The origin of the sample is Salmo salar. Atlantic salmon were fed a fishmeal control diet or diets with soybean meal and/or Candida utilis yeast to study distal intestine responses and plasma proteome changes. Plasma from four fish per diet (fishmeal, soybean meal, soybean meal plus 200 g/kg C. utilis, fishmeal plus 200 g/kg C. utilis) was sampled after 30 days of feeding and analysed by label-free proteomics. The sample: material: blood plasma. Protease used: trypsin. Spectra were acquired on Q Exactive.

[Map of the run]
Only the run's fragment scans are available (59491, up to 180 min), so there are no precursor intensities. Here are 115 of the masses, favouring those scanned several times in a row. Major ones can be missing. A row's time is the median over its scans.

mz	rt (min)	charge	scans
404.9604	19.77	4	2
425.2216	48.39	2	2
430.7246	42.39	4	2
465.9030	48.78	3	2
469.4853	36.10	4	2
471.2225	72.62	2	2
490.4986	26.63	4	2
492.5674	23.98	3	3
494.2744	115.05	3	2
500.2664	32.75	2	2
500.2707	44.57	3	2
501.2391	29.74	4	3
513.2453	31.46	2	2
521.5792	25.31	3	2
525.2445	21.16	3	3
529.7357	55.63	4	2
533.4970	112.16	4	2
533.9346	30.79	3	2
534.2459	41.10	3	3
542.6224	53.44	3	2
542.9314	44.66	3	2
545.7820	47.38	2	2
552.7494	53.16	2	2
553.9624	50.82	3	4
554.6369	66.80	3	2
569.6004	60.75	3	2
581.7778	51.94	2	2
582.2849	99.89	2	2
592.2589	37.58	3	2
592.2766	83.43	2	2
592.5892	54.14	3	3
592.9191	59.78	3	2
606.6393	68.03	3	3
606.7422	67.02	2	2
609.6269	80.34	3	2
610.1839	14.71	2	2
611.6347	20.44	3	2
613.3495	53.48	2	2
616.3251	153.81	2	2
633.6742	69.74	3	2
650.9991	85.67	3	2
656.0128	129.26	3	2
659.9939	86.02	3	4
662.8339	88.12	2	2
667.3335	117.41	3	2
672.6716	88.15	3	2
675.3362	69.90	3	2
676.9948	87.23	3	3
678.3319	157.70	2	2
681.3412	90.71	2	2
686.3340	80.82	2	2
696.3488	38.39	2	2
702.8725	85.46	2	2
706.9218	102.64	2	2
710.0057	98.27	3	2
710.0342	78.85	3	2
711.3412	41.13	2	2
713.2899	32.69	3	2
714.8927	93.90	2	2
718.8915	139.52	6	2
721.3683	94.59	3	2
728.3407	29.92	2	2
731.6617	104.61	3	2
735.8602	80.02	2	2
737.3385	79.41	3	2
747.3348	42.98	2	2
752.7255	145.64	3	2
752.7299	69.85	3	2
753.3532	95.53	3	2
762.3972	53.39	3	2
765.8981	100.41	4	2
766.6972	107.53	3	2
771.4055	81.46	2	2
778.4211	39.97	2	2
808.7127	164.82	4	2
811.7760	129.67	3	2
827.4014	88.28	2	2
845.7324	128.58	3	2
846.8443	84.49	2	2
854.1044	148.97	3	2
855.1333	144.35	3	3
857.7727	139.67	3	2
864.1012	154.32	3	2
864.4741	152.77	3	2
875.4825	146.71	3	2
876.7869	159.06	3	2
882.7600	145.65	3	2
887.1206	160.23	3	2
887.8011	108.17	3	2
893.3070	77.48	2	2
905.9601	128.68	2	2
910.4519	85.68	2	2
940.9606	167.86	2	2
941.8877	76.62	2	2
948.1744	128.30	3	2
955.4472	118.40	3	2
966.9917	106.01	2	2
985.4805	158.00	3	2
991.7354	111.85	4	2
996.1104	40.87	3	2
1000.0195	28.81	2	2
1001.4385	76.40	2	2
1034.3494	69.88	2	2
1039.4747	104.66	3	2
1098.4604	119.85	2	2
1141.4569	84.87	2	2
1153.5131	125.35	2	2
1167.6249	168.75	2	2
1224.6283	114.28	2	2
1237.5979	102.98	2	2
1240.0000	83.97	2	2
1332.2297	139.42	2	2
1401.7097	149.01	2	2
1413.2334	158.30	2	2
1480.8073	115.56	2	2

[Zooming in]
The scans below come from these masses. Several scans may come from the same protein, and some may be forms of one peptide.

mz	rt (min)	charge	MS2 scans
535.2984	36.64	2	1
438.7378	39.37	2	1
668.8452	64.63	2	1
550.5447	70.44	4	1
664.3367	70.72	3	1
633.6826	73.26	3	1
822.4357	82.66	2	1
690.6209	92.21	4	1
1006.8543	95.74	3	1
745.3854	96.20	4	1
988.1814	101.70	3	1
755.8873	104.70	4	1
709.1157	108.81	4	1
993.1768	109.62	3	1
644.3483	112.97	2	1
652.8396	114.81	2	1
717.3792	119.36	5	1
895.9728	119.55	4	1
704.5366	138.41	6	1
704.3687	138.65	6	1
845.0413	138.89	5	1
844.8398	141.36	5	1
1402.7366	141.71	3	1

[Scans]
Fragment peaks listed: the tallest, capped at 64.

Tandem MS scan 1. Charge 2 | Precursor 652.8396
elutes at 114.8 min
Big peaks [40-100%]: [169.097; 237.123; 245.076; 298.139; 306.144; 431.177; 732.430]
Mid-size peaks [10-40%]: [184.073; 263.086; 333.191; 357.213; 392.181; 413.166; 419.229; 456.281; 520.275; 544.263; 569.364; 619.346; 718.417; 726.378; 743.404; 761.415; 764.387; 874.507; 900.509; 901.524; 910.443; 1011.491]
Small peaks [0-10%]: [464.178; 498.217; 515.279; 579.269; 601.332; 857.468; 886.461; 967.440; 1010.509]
Fragment matches: y2 +ED (263.086), y4 +PA (431.177), y5 +L (544.263), y8 +DKV (886.461), b2 +[Carbamyl]-VY (306.144), b3 +L (419.229), b6 +DKV (761.415), b7 +L (874.507), y2-H2O (245.076), y4-H2O (413.166), b6-H2O (743.404), b7-NH3 (857.468), int PA (169.097), int PAE (298.139), int LDK (357.213), int YLD (392.181), int LDKV (456.281), int YLDK (520.275)
Candidates, best first:
#1 [Carbamyl]-VYLDKVLPAED, 0.90
Source protein: Apolipoprotein A-II (apoa2, A0A1S3N7Q2)

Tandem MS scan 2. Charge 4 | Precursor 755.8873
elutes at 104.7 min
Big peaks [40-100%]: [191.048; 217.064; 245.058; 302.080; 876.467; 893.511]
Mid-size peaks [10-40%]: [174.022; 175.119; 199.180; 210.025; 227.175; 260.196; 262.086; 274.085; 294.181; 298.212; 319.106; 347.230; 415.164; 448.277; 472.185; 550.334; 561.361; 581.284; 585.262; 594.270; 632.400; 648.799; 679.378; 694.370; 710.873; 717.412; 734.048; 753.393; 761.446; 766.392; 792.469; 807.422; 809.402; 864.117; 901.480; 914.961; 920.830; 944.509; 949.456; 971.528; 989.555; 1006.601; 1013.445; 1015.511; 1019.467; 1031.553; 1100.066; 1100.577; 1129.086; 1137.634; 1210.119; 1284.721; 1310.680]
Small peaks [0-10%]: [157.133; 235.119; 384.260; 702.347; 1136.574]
Fragment matches: y2 +IK (260.196), y3 +S (347.230), y4 +T (448.277), y5 +I (561.361), y6 +A (632.400), y7 +E (761.446), y8 +D (876.467), y9 +L (989.555), y12 +GTY (1310.680), y18^2 (1031.553), y19^2 +H (1100.066), y21^2 +YG (1210.119), y24^3 +LGL (901.480), b1 +[Carbamyl]-M[Oxidation] (191.048), b2 +A (262.086), b3 +G (319.106), y9-H2O (971.528)
Candidates, best first:
#1 [Carbamyl]-M[Oxidation]AGLGLYGHYVRPHVGTYLDEAITSIK, 0.85
Source protein: Apolipoprotein A-II (apoa2, A0A1S3N7Q2)

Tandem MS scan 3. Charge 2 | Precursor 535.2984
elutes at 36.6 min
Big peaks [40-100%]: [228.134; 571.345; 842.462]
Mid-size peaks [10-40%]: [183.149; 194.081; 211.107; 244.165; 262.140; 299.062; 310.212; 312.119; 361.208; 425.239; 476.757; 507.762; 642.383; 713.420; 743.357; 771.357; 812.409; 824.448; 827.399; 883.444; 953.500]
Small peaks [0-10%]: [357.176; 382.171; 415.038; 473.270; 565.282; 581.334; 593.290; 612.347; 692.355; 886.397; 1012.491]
Fragment matches: y2 +DK (262.140), y3 +V (361.208), y5 +PL (571.345), y6 +A (642.383), y7 +A (713.420), y8 +E (842.462), b2 +VQ (228.134), b3 +E (357.176), y8-H2O (824.448), y9-NH3 (953.500), y9-H2O^2 (476.757), b2-NH3 (211.107), b7-NH3 (692.355), int PLV (310.212), int PLVD (425.239)
Candidates, best first:
#1 VQEAAPLVDK, 0.99
Source protein: Apolipoprotein A-II (apoa2, A0A1S3N7Q2)

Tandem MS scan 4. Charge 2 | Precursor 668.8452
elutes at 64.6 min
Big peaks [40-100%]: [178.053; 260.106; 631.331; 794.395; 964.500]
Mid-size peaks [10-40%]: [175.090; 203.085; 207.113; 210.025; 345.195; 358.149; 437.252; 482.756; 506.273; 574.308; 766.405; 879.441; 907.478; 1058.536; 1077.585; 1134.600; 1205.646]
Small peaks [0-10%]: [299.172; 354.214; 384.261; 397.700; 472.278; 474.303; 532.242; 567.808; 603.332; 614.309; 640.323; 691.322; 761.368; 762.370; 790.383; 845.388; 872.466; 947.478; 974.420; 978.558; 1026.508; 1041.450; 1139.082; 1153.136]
Fragment matches: y3 +YVR (437.252), y4 +H (574.308), y5 +G (631.331), y6 +Y (794.395), y6^2 (397.700), y7 +L (907.478), y8 +G (964.500), y8^2 (482.756), y9 +L (1077.585), y10 +G (1134.600), y10^2 (567.808), y11 +A (1205.646), y11^2 (603.332), b2 +MA (203.085), b3 +G (260.106), y5-NH3 (614.309), y8-NH3 (947.478), a2 (175.090), int AGLG (299.172), int YGH (358.149)
Candidates, best first:
#1 MAGLGLYGHYVR, 0.99
Source protein: Apolipoprotein A-II (apoa2, A0A1S3N7Q2)

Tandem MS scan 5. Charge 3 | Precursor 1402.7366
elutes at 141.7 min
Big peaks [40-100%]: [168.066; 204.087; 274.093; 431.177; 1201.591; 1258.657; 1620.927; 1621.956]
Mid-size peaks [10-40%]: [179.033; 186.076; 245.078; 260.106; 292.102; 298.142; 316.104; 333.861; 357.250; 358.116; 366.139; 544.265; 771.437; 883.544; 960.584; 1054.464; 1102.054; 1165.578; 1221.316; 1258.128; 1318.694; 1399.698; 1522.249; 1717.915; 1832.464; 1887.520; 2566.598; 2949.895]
Fragment matches: y4 (431.177), y5 +L (544.265), y7 +KV (771.437), b3 +MAG (260.106), b12 (1318.694), b21^2 (1165.578), b34^2 (1887.520), y2-H2O (245.078), b26-NH3^2 (1399.698), int PAE (298.142)
Candidates, best first:
#1 MAGLGLYGHYVRPHVGTYLDEAITSIKVYLDKVLPAED isolated at M+2, 0.60
Source protein: Apolipoprotein A-II (apoa2, A0A1S3N7Q2), if the peptide is right

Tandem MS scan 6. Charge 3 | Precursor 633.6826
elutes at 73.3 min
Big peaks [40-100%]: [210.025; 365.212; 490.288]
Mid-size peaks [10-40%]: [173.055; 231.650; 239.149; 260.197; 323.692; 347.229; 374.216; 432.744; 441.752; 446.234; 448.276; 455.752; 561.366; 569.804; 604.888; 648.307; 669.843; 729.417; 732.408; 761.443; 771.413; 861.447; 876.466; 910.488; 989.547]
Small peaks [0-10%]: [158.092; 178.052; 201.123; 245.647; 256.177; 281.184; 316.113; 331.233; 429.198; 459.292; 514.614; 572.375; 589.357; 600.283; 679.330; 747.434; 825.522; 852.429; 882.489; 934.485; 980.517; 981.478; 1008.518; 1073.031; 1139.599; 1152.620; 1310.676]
Compared with scan 2, the neutral mass is about 1121.49 Da lighter. Shared peaks include scan 2's y2, y3, y4, y5, y7, y8, y9 and y12.
Fragment matches: y2 +IK (260.197), y3 +S (347.229), y4 +T (448.276), y5 +I (561.366), y5^2 (281.184), y7 +EA (761.443), y8 +D (876.466), y9 +L (989.547), y10 +Y (1152.620), y12 +GT (1310.676), b2 +VR (256.177), b4 +PH (490.288), b4^2 (245.647), b5 +V (589.357), b6^2 +G (323.692), b7^2 +T (374.216), b8 +Y (910.488), b8^2 (455.752), b10^2 +LD (569.804), b12^2 +EA (669.843), b2-NH3 (239.149), b7-H2O (729.417), b7-H2O^2 (365.212), a8 (882.489), int SI (201.123), int DEA (316.113), int LDEA (429.198)
Candidates, best first:
#1 VRPHVGTYLDEAITSIK, 0.99
Source protein: Apolipoprotein A-II (apoa2, A0A1S3N7Q2)

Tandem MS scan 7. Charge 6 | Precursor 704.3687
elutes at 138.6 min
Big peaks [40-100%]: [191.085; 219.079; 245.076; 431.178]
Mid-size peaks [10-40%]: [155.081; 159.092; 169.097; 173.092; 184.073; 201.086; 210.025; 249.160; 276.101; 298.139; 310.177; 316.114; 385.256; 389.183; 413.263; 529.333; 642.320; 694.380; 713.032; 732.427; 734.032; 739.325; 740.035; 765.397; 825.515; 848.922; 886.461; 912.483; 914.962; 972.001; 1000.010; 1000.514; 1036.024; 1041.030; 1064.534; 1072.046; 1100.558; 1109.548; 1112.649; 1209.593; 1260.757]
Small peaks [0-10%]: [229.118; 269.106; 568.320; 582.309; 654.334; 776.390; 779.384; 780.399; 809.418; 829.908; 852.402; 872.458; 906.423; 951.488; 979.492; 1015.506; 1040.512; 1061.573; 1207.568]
Fragment matches: y4 (431.178), y8 (886.461), b2 +M[Oxidation]A (219.079), b3 +G (276.101), b4 +L (389.183), b8 (779.384), y2-H2O (245.076), y3-H2O (316.114), b2-CH4SO (155.081), b10-CH4SO (1015.506), b14-NH3^2 (776.390), b20-NH3^2 (1100.558), a2 (191.085), int PAE (298.139)
Candidates, best first:
#1 M[Oxidation]AGLGLYGHYVRPHVGTYLDEAITSIKVYLDKVLPAED isolated at M+1, 0.60
Source protein: Apolipoprotein A-II (apoa2, A0A1S3N7Q2), if the peptide is right

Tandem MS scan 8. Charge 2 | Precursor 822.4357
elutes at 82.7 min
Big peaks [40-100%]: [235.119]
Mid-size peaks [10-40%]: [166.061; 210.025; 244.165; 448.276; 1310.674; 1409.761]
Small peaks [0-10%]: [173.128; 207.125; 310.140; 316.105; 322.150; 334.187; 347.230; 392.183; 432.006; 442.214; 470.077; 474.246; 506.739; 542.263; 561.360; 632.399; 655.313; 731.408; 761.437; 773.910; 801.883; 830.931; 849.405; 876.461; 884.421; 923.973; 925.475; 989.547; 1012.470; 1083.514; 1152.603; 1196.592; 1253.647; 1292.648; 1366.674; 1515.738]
Compared with scan 6, the neutral mass is about 255.17 Da lighter. Shared peaks include scan 6's y3, y4, y5, y7, y8, y9, y10 and y12. Shifted by that mass, divided by the ion's charge: that scan's b4 to 235.119 (b2 here), b5 to 334.187 (b3 here), b8 to 655.313 (b6 here), b10^2 to 442.214 (b8^2 here), b12^2 to 542.263 (b10^2 here).
Fragment matches: y3 +SIK (347.230), y4 +T (448.276), y5 +I (561.360), y6 +A (632.399), y7 +E (761.437), y8 +D (876.461), y9 +L (989.547), y10 +Y (1152.603), y11 +T (1253.647), y12 +G (1310.674), y13 +V (1409.761), y14^2 +H (773.910), b2 +PH (235.119), b3 +V (334.187), b6 +GTY (655.313), b8^2 +LD (442.214), b9 +E (1012.470), b9^2 (506.739), b10 +A (1083.514), b10^2 (542.263), b11 +I (1196.592), y12-H2O (1292.648), b5-H2O (474.246), b13-H2O (1366.674), a2 (207.125), int YLD (392.183)
Candidates, best first:
#1 PHVGTYLDEAITSIK, 0.99
Source protein: Apolipoprotein A-II (apoa2, A0A1S3N7Q2)

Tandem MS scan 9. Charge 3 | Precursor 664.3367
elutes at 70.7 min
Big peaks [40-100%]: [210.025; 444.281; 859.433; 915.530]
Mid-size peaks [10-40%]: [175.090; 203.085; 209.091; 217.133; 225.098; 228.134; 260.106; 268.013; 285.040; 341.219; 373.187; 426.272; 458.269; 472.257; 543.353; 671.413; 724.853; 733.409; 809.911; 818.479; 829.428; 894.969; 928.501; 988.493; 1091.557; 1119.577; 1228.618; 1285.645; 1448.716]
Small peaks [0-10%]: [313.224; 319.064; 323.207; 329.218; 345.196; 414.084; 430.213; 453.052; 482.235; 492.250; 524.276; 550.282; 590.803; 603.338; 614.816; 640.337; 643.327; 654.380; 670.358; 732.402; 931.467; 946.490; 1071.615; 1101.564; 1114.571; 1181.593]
Relative to scan 4, this peptide measures about 654.31 Da heavier. Recurring here: scan 4's b2 and b3. Shifted by that mass, divided by the ion's charge: scan 4's y3 to 1091.557 (y9 here), y4 to 1228.618 (y10 here), y5 to 1285.645 (y11 here), y6 to 1448.716 (y12 here), y6^2 to 724.853 (y12^2 here).
Fragment matches: y7 (829.428), y8 +V (928.501), y9 +Y (1091.557), y10 +H (1228.618), y10^2 (614.816), y11 +G (1285.645), y11^2 (643.327), y12 +Y (1448.716), y12^2 (724.853), y14^2 +GL (809.911), y16^2 +GL (894.969), b2 +MA (203.085), b3 +G (260.106), b4 +L (373.187), b5 +G (430.213), a2 (175.090), a4 (345.196), int GLG (228.134), int GLGL (341.219)
Candidates, best first:
#1 MAGLGLYGHYVRPHVGTY, 0.99
Source protein: Apolipoprotein A-II (apoa2, A0A1S3N7Q2)

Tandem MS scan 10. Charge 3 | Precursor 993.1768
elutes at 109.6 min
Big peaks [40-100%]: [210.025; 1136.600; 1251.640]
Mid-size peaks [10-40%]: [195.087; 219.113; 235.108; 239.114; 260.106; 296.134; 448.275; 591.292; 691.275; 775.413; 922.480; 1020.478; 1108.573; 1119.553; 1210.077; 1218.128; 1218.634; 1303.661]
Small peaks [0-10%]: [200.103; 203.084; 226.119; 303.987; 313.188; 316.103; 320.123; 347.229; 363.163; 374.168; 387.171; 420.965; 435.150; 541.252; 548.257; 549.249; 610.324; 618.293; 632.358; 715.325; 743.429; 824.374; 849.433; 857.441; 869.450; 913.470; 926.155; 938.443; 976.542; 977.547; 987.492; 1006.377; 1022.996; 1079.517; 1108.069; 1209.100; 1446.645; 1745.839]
Fragment matches: y3 +SIK (347.229), y4 +T (448.275), y19^2 (1108.069), y20^2 +G (1136.600), y21^2 +Y (1218.128), b2 +MA (203.084), b3 +G (260.106), b10 (1079.517), b17^2 (913.470), b22^2 (1209.100), y7-H2O (743.429), parent-NH3^3 (987.492), y19^2 iso1 (1108.573), y21^2 iso1 (1218.634)
Candidates, best first:
#1 MAGLGLYGH[Oxidation]YVRPHVGTYLDEAITSIK, 0.20
#2 MAGLGLYGHYVRPH[Oxidation]VGTYLDEAITSIK, 0.10
#3 MAGLGLYGHYVRP[Oxidation]HVGTYLDEAITSIK, 0.05
Source protein: Apolipoprotein A-II (apoa2, A0A1S3N7Q2), if the peptide is right

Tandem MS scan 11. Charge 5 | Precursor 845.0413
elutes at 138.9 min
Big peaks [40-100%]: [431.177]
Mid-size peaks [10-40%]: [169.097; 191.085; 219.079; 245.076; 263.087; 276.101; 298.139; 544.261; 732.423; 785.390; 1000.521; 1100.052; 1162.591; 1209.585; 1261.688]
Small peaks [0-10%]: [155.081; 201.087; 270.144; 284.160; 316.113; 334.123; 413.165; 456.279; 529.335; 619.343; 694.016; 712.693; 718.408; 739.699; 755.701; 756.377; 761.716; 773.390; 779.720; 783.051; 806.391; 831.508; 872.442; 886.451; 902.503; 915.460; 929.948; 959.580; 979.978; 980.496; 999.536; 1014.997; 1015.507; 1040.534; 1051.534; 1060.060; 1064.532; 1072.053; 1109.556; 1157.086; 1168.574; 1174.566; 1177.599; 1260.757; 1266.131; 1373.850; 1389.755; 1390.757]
Fragment matches: y2 +ED (263.087), y3 +A (334.123), y4 +P (431.177), y5 +L (544.261), y8 +DKV (886.451), y9 +L (999.536), y10 +Y (1162.591), y12 +KV (1389.755), y16^2 (902.503), y19^2 +DEA (1060.060), b2 +M[Oxidation]A (219.079), b3 +G (276.101), b19^2 (1051.534), b20^3 +D (739.699), b22^3 +EA (806.391), y2-H2O (245.076), y3-H2O (316.113), y4-H2O (413.165), b2-CH4SO (155.081), b20-H2O^2 (1100.052), a2 (191.085), int PA (169.097), int EA (201.087), int PAE (298.139), int LDKV (456.279), y12 iso1 (1390.757)
Candidates, best first:
#1 M[Oxidation]AGLGLYGHYVRPHVGTYLDEAITSIKVYLDKVLPAED isolated at M+1, 0.35
Source protein: Apolipoprotein A-II (apoa2, A0A1S3N7Q2), if the peptide is right

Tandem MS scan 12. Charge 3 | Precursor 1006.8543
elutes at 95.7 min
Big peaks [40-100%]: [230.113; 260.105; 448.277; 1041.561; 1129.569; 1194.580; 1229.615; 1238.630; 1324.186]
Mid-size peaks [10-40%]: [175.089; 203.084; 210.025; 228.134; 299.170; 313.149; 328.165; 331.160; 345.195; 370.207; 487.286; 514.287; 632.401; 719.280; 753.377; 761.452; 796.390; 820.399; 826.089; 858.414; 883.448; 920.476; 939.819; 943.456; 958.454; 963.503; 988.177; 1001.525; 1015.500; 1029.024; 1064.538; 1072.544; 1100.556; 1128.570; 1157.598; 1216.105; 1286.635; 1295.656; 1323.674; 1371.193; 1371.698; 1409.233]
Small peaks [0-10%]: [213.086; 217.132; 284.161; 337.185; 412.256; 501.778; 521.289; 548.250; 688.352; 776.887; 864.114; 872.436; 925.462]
Fragment matches: y4 (448.277), y6 +AI (632.401), y7 +E (761.452), y19^2 (1128.570), y21^2 +YG (1238.630), y23^2 +GL (1323.674), b2 +MA (203.084), b3 +G (260.105), b12^2 (688.352), b16^2 (883.448), b18^2 +TY (1015.500), b20^2 +LD (1129.569), b22^2 +EA (1229.615), b14-H2O^2 (796.390), b17-NH3^2 (925.462), b25-H2O^2 (1371.193), b25-NH3^2 (1371.698), a2 (175.089), int GLG (228.134), int AGLG (299.170), y23^2 iso1 (1324.186)
Candidates, best first:
#1 MAGLGLYGH[Carbamidomethyl]YVRPHVGTYLDEAITSIK, 0.20
#2 MAGLGLYGHYVRPH[Carbamidomethyl]VGTYLDEAITSIK, 0.10
Source protein: Apolipoprotein A-II (apoa2, A0A1S3N7Q2), if the peptide is right

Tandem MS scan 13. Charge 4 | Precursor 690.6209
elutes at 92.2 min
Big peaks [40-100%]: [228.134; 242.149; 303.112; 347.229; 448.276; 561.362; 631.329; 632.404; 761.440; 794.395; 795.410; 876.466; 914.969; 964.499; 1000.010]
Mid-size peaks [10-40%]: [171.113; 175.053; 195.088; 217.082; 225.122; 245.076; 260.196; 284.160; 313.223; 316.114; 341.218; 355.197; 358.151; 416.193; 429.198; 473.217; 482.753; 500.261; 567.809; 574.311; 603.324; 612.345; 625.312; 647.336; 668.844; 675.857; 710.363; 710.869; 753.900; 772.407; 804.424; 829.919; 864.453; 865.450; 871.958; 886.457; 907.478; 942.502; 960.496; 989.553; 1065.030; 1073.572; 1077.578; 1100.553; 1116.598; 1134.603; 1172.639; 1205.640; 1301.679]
Compared with scan 6, the neutral mass is about 860.43 Da heavier. Shared peaks include scan 6's y2, y3, y4, y5, y7, y8 and y9. Shifted by that mass, divided by the ion's charge: that scan's b2 to 1116.598 (b10 here), b4^2 to 675.857 (b12^2 here), b6^2 to 753.900 (b14^2 here), b7^2 to 804.424 (b15^2 here), b10^2 to 1000.010 (b18^2 here).
Fragment matches: y2 +IK (260.196), y3 +S (347.229), y4 +T (448.276), y5 +I (561.362), y6 +A (632.404), y7 +E (761.440), y8 +D (876.466), y9 +L (989.553), b2 +GL (171.113), b3 +G (228.134), b4 +L (341.218), b9 (960.496), b10 +R (1116.598), b12^2 +PH (675.857), b14^2 +VG (753.900), b15^2 +T (804.424), b17^2 +YL (942.502), b18^2 +D (1000.010), y10-H2O (1134.603), y10-H2O^2 (567.809), y12-NH3^2 (647.336), a4 (313.223), int GH (195.088), int DE-CO (217.082), int DE (245.076), int DEA (316.114), int YGH (358.151), int LDEA (429.198)
Candidates, best first:
#1 GLGLYGHYVRPHVGTYLDEAITSIK, 0.99
Source protein: Apolipoprotein A-II (apoa2, A0A1S3N7Q2)

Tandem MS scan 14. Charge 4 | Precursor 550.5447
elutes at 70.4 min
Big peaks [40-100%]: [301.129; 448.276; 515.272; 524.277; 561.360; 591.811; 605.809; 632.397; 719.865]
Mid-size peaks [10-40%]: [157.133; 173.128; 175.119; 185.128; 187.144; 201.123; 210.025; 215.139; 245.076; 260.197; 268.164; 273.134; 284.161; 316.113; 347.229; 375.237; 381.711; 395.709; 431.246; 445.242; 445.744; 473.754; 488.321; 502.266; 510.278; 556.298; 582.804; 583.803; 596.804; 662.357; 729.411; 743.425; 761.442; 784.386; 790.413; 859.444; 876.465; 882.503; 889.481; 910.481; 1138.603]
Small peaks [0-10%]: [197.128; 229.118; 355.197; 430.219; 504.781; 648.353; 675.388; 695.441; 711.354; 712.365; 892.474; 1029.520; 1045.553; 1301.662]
Compared with scan 6, the neutral mass is about 300.12 Da heavier. Shared peaks include scan 6's y2, y3, y4, y5, y7 and y8. Moved by the same mass, divided by the ion's charge: that scan's b2 to 556.298 (b4 here), b4 to 790.413 (b6 here), b4^2 to 395.709 (b6^2 here), b5 to 889.481 (b7 here), b6^2 to 473.754 (b8^2 here).
Fragment matches: y2 +IK (260.197), y3 +S (347.229), y4 +T (448.276), y5 +I (561.360), y6 +A (632.397), y7 +E (761.442), y8 +D (876.465), b2 +HY (301.129), b4 +VR (556.298), b6 +PH (790.413), b6^2 (395.709), b7 +V (889.481), b7^2 (445.242), b8^2 +G (473.754), b9^2 +T (524.277), b10^2 +Y (605.809), b11^2 +L (662.357), b12^2 +D (719.865), b13^2 +E (784.386), y4-NH3 (431.246), y7-H2O (743.425), y8-NH3 (859.444), b9-H2O^2 (515.272), b10-H2O^2 (596.804), b12-NH3^2 (711.354), a2 (273.134), int AI-CO (157.133), int SI-CO (173.128), int AI (185.128), int IT-CO (187.144), int IT-H2O (197.128), int SI (201.123), int IT (215.139), int LD (229.118), int DE (245.076), int DEA (316.113), b7^2 iso1 (445.744)
Candidates, best first:
#1 HYVRPHVGTYLDEAITSIK, 0.99
Source protein: Apolipoprotein A-II (apoa2, A0A1S3N7Q2)

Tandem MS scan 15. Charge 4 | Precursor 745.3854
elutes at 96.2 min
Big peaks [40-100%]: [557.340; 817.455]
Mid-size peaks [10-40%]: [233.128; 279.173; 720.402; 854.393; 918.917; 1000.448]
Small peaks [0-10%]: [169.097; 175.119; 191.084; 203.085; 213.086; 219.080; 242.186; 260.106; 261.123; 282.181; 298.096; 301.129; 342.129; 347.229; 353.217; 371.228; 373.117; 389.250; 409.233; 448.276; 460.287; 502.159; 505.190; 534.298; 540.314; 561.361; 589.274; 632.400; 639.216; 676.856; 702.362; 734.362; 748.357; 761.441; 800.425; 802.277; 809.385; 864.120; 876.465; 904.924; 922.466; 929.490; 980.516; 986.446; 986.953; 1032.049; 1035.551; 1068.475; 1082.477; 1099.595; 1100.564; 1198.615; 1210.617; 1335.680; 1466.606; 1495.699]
Fragment matches: y3 +SIK (347.229), y4 +T (448.276), y5 +I (561.361), y6 +A (632.400), y7 +E (761.441), y8 +D (876.465), y18^2 (1032.049), y19^2 +H (1100.564), y21^2 +YG (1210.617), y23^3 +GL (864.120), b2 +M[Oxidation]A (219.080), y2-H2O (242.186), a2 (191.084)
Candidates, best first:
#1 M[Oxidation]AGLGLYGHYVR[Deamidated]PHVGTYLDEAITSIK, 0.15
#2 M[Oxidation]AGLGLYGHYVRPHVGTYLDEAITSIK isolated at M+1, 0.10
Source protein: Apolipoprotein A-II (apoa2, A0A1S3N7Q2), if the peptide is right

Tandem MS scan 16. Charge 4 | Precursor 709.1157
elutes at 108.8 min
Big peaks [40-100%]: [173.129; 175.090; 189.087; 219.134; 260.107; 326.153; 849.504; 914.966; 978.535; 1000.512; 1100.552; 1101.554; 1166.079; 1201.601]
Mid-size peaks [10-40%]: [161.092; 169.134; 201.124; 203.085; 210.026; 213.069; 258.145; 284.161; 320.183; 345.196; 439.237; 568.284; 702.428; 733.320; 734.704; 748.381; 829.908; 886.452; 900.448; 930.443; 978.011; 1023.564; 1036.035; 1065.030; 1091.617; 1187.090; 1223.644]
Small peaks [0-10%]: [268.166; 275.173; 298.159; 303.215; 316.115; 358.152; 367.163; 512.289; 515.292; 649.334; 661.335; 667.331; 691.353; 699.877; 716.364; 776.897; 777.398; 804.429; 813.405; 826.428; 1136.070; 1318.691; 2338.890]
Relative to scan 9, this peptide measures about 842.45 Da heavier. Recurring here: scan 9's b2 and b3. Shifted by that mass, divided by the ion's charge: scan 9's y10^2 to 1036.035 (y18^2 here).
Fragment matches: y2 +SI (219.134), y3 +T (320.183), y7 (748.381), y18^2 (1036.035), b2 +MA (203.085), b3 +G (260.107), b9 (900.448), b14^2 (776.897), b15^2 +V (826.428), y2-H2O (201.124), a2 (175.090), int VGT (258.145), int DEA (316.115), int YGH (358.152), b14^2 iso1 (777.398)
Candidates, best first:
#1 MAGLGLYGHYVRPHVGTYLDEAITSI, 0.90
Source protein: Apolipoprotein A-II (apoa2, A0A1S3N7Q2)

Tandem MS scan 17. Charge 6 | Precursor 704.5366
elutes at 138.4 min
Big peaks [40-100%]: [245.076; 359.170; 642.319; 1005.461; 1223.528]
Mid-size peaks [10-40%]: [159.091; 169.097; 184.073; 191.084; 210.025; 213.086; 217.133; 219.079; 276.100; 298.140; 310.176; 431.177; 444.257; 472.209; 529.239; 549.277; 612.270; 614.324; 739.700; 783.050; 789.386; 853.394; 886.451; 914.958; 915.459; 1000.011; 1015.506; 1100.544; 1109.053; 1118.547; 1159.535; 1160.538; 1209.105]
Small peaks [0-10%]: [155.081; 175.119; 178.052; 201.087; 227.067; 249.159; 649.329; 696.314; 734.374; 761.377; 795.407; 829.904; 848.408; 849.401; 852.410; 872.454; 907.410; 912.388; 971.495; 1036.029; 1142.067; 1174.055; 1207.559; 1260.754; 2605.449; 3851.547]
Fragment matches: y4 (431.177), y8 (886.451), b2 +M[Oxidation]A (219.079), b3 +G (276.100), b20^2 (1109.053), b20^3 (739.700), y2-H2O (245.076), b2-CH4SO (155.081), b20-NH3^2 (1100.544), a2 (191.084), int PAE (298.140)
Candidates, best first:
#1 M[Oxidation]AGLGLYGHYVRPHVGTYLDEAITSIKVYLDKVLPAED isolated at M+2, 0.60
Source protein: Apolipoprotein A-II (apoa2, A0A1S3N7Q2), if the peptide is right

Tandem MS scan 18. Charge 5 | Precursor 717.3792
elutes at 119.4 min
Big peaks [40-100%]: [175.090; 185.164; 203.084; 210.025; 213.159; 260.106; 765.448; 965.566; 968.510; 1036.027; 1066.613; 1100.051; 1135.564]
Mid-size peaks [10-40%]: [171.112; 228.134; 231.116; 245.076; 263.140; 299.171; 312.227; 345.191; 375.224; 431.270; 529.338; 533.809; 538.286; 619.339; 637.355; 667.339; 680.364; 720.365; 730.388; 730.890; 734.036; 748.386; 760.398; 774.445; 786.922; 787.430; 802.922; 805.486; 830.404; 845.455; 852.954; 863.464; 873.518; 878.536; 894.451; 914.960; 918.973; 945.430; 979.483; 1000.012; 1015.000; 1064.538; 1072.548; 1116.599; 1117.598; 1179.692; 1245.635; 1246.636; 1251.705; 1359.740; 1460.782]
Fragment matches: y3 +LDK (375.224), y4 +Y (538.286), y5 +V (637.355), y6 +K (765.448), y7 +I (878.536), y8 +S (965.566), y9 +T (1066.613), y9^2 (533.809), y10 +I (1179.692), b2 +MA (203.084), b3 +G (260.106), y5-H2O (619.339), a2 (175.090), int GLG (228.134), int AGLG (299.171)
Candidates, best first:
#1 MAGLGLYGHYVRPHVGTYLDEAITSIKVYLDK isolated at M+3, 0.90
Source protein: Apolipoprotein A-II (apoa2, A0A1S3N7Q2)

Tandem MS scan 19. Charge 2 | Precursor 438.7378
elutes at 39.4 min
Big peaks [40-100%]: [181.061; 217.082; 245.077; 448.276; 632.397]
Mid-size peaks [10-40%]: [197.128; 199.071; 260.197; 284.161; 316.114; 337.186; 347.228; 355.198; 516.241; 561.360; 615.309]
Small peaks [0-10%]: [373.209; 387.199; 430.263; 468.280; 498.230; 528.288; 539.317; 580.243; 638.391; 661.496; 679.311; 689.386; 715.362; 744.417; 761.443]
Against scan 8, the neutral mass is about 767.40 Da lighter. Shared peaks include scan 8's y3, y4, y5, y6 and y7. Moved by the same mass: scan 8's b9 to 245.077 (b2 here), b10 to 316.114 (b3 here).
Fragment matches: y2 +IK (260.197), y3 +S (347.228), y4 +T (448.276), y5 +I (561.360), y6 +A (632.397), y7 +E (761.443), b2 +DE (245.077), b3 +A (316.114), y4-H2O (430.263), y7-NH3 (744.417), a2 (217.082), int AITS (373.209)
Candidates, best first:
#1 DEAITSIK, 0.99
Source protein: Apolipoprotein A-II (apoa2, A0A1S3N7Q2)

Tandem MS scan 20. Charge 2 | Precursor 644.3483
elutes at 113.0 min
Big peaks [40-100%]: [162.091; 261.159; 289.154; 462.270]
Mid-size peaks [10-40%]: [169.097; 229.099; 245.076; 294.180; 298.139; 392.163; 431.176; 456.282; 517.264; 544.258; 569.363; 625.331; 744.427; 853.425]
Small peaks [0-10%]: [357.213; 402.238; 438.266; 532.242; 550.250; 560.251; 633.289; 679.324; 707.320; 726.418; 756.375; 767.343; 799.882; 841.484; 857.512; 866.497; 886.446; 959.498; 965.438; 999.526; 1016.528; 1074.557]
Relative to scan 1, this peptide measures about 16.98 Da lighter. The peaks in common include that scan's y4, y5 and y8. Shifted by that mass: scan 1's b2 to 289.154, b3 to 402.238, b6 to 744.427, b7 to 857.512.
Fragment matches: y4 (431.176), y5 +L (544.258), y8 +DKV (886.446), y9 +L (999.526), b2 +[Delta:H(2)C(2)]-VY (289.154), b3 +L (402.238), b4 +D (517.264), b6 +KV (744.427), b7 +L (857.512), y2-H2O (245.076), b6-H2O (726.418), a2 (261.159), int PA (169.097), int PAE (298.139), int LDK (357.213), int LDKV (456.282)
Candidates, best first:
#1 [Delta:H(2)C(2)]-VYLDKVLPAED, 0.90
Source protein: Apolipoprotein A-II (apoa2, A0A1S3N7Q2)

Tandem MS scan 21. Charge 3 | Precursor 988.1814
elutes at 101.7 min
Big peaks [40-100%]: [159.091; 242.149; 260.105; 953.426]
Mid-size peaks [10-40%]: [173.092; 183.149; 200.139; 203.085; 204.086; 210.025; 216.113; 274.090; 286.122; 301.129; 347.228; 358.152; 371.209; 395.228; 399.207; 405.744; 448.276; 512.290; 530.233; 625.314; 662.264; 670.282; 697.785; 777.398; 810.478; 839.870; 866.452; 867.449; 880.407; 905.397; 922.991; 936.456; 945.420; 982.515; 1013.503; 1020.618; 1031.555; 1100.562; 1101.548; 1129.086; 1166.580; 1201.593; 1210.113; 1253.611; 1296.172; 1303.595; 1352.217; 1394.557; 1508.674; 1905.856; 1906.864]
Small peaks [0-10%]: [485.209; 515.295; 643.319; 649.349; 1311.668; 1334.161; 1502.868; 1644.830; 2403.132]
Fragment matches: -
Candidates, best first: no peptide assigned

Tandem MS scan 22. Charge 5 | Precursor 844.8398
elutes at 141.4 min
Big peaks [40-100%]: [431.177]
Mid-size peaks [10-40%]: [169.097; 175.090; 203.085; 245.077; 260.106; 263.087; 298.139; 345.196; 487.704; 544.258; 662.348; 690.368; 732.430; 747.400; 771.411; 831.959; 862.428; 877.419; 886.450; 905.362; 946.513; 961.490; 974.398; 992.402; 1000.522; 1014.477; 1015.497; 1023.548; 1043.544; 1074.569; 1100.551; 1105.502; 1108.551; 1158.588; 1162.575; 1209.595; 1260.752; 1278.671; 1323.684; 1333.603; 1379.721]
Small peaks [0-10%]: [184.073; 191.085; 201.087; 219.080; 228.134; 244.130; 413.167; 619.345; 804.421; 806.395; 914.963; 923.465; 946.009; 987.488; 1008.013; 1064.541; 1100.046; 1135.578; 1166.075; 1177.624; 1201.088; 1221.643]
Compared with scan 1, the neutral mass is about 2915.50 Da heavier. The peaks in common include scan 1's y2, y4, y5 and y8.
Fragment matches: y2 +ED (263.087), y4 +PA (431.177), y5 +L (544.258), y8 +DKV (886.450), b2 +M[Oxidation]A (219.080), b22^3 (806.395), y2-H2O (245.077), y4-H2O (413.167), b10-CH4SO (1015.497), b20-H2O^2 (1100.046), a2 (191.085), int GLG (228.134), int PAE (298.139), b20-H2O^2 iso1 (1100.551)
Candidates, best first:
#1 M[Oxidation]AGLGLYGHYVRPHVGTYLDEAITSIKVYLDKVLPAED, 0.50
Source protein: Apolipoprotein A-II (apoa2, A0A1S3N7Q2), if the peptide is right

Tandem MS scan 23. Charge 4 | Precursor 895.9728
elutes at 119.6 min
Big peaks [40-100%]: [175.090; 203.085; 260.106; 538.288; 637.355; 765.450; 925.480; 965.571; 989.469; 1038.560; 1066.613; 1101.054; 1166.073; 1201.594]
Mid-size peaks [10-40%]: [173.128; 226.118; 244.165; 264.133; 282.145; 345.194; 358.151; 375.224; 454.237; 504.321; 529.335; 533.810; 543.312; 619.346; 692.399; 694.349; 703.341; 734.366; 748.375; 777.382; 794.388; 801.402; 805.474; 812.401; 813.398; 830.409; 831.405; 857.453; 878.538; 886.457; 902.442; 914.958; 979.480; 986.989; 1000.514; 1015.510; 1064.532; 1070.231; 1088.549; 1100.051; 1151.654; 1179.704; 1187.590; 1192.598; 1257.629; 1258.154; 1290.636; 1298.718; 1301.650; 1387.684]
Fragment matches: y3 +LDK (375.224), y4 +Y (538.288), y5 +V (637.355), y6 +K (765.450), y7 +I (878.538), y8 +S (965.571), y9 +T (1066.613), y9^2 (533.810), y10 +I (1179.704), b2 +MA (203.085), b3 +G (260.106), b18^2 (986.989), b20^2 +LD (1101.054), b20^3 (734.366), b21^3 +E (777.382), b23^2 +AI (1257.629), y5-H2O (619.346), b12-NH3 (1301.650), a2 (175.090), int YGH (358.151), int IKVY (504.321)
Candidates, best first:
#1 MAGLGLYGHYVRPHVGTYLDEAITSIKVYLDK isolated at M+1, 0.90
Source protein: Apolipoprotein A-II (apoa2, A0A1S3N7Q2)

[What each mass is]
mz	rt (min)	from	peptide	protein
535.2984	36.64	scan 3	VQEAAPLVDK	apoa2
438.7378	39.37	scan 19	DEAITSIK	apoa2
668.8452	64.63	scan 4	MAGLGLYGHYVR	apoa2
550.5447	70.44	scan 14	HYVRPHVGTYLDEAITSIK	apoa2
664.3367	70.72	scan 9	MAGLGLYGHYVRPHVGTY	apoa2
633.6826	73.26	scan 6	VRPHVGTYLDEAITSIK	apoa2
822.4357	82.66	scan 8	PHVGTYLDEAITSIK	apoa2
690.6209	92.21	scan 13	GLGLYGHYVRPHVGTYLDEAITSIK	apoa2
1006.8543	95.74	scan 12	MAGLGLYGH[Carbamidomethyl]YVRPHVGTYLDEAITSIK (only a guess)	apoa2, if the peptide is right
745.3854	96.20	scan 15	M[Oxidation]AGLGLYGHYVR[Deamidated]PHVGTYLDEAITSIK (only a guess)	apoa2, if the peptide is right
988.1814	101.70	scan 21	no label	-
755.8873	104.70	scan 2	[Carbamyl]-M[Oxidation]AGLGLYGHYVRPHVGTYLDEAITSIK	apoa2
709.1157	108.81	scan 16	MAGLGLYGHYVRPHVGTYLDEAITSI	apoa2
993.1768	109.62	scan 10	MAGLGLYGH[Oxidation]YVRPHVGTYLDEAITSIK (only a guess)	apoa2, if the peptide is right
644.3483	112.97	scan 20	[Delta:H(2)C(2)]-VYLDKVLPAED	apoa2
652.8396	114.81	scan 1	[Carbamyl]-VYLDKVLPAED	apoa2
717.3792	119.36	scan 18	MAGLGLYGHYVRPHVGTYLDEAITSIKVYLDK isolated at M+3	apoa2
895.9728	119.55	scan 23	MAGLGLYGHYVRPHVGTYLDEAITSIKVYLDK isolated at M+1	apoa2
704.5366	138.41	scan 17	M[Oxidation]AGLGLYGHYVRPHVGTYLDEAITSIKVYLDKVLPAED isolated at M+2 (uncertain)	apoa2, if the peptide is right
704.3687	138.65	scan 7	M[Oxidation]AGLGLYGHYVRPHVGTYLDEAITSIKVYLDKVLPAED isolated at M+1 (uncertain)	apoa2, if the peptide is right
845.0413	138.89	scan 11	M[Oxidation]AGLGLYGHYVRPHVGTYLDEAITSIKVYLDKVLPAED isolated at M+1 (only a guess)	apoa2, if the peptide is right
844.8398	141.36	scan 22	M[Oxidation]AGLGLYGHYVRPHVGTYLDEAITSIKVYLDKVLPAED (uncertain)	apoa2, if the peptide is right
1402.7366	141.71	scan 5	MAGLGLYGHYVRPHVGTYLDEAITSIKVYLDKVLPAED isolated at M+2 (uncertain)	apoa2, if the peptide is right

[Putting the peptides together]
- Scans 1, 2, 3, 4, 6, 8, 9, 13, 14, 16, 18, 19, 20 and 23: 12 peptides of Apolipoprotein A-II (apoa2, A0A1S3N7Q2). These scans cover residues 94-103 and 106-143 of its 143 residues. Scans 5, 7, 10, 11, 12, 15, 17 and 22 may belong here too.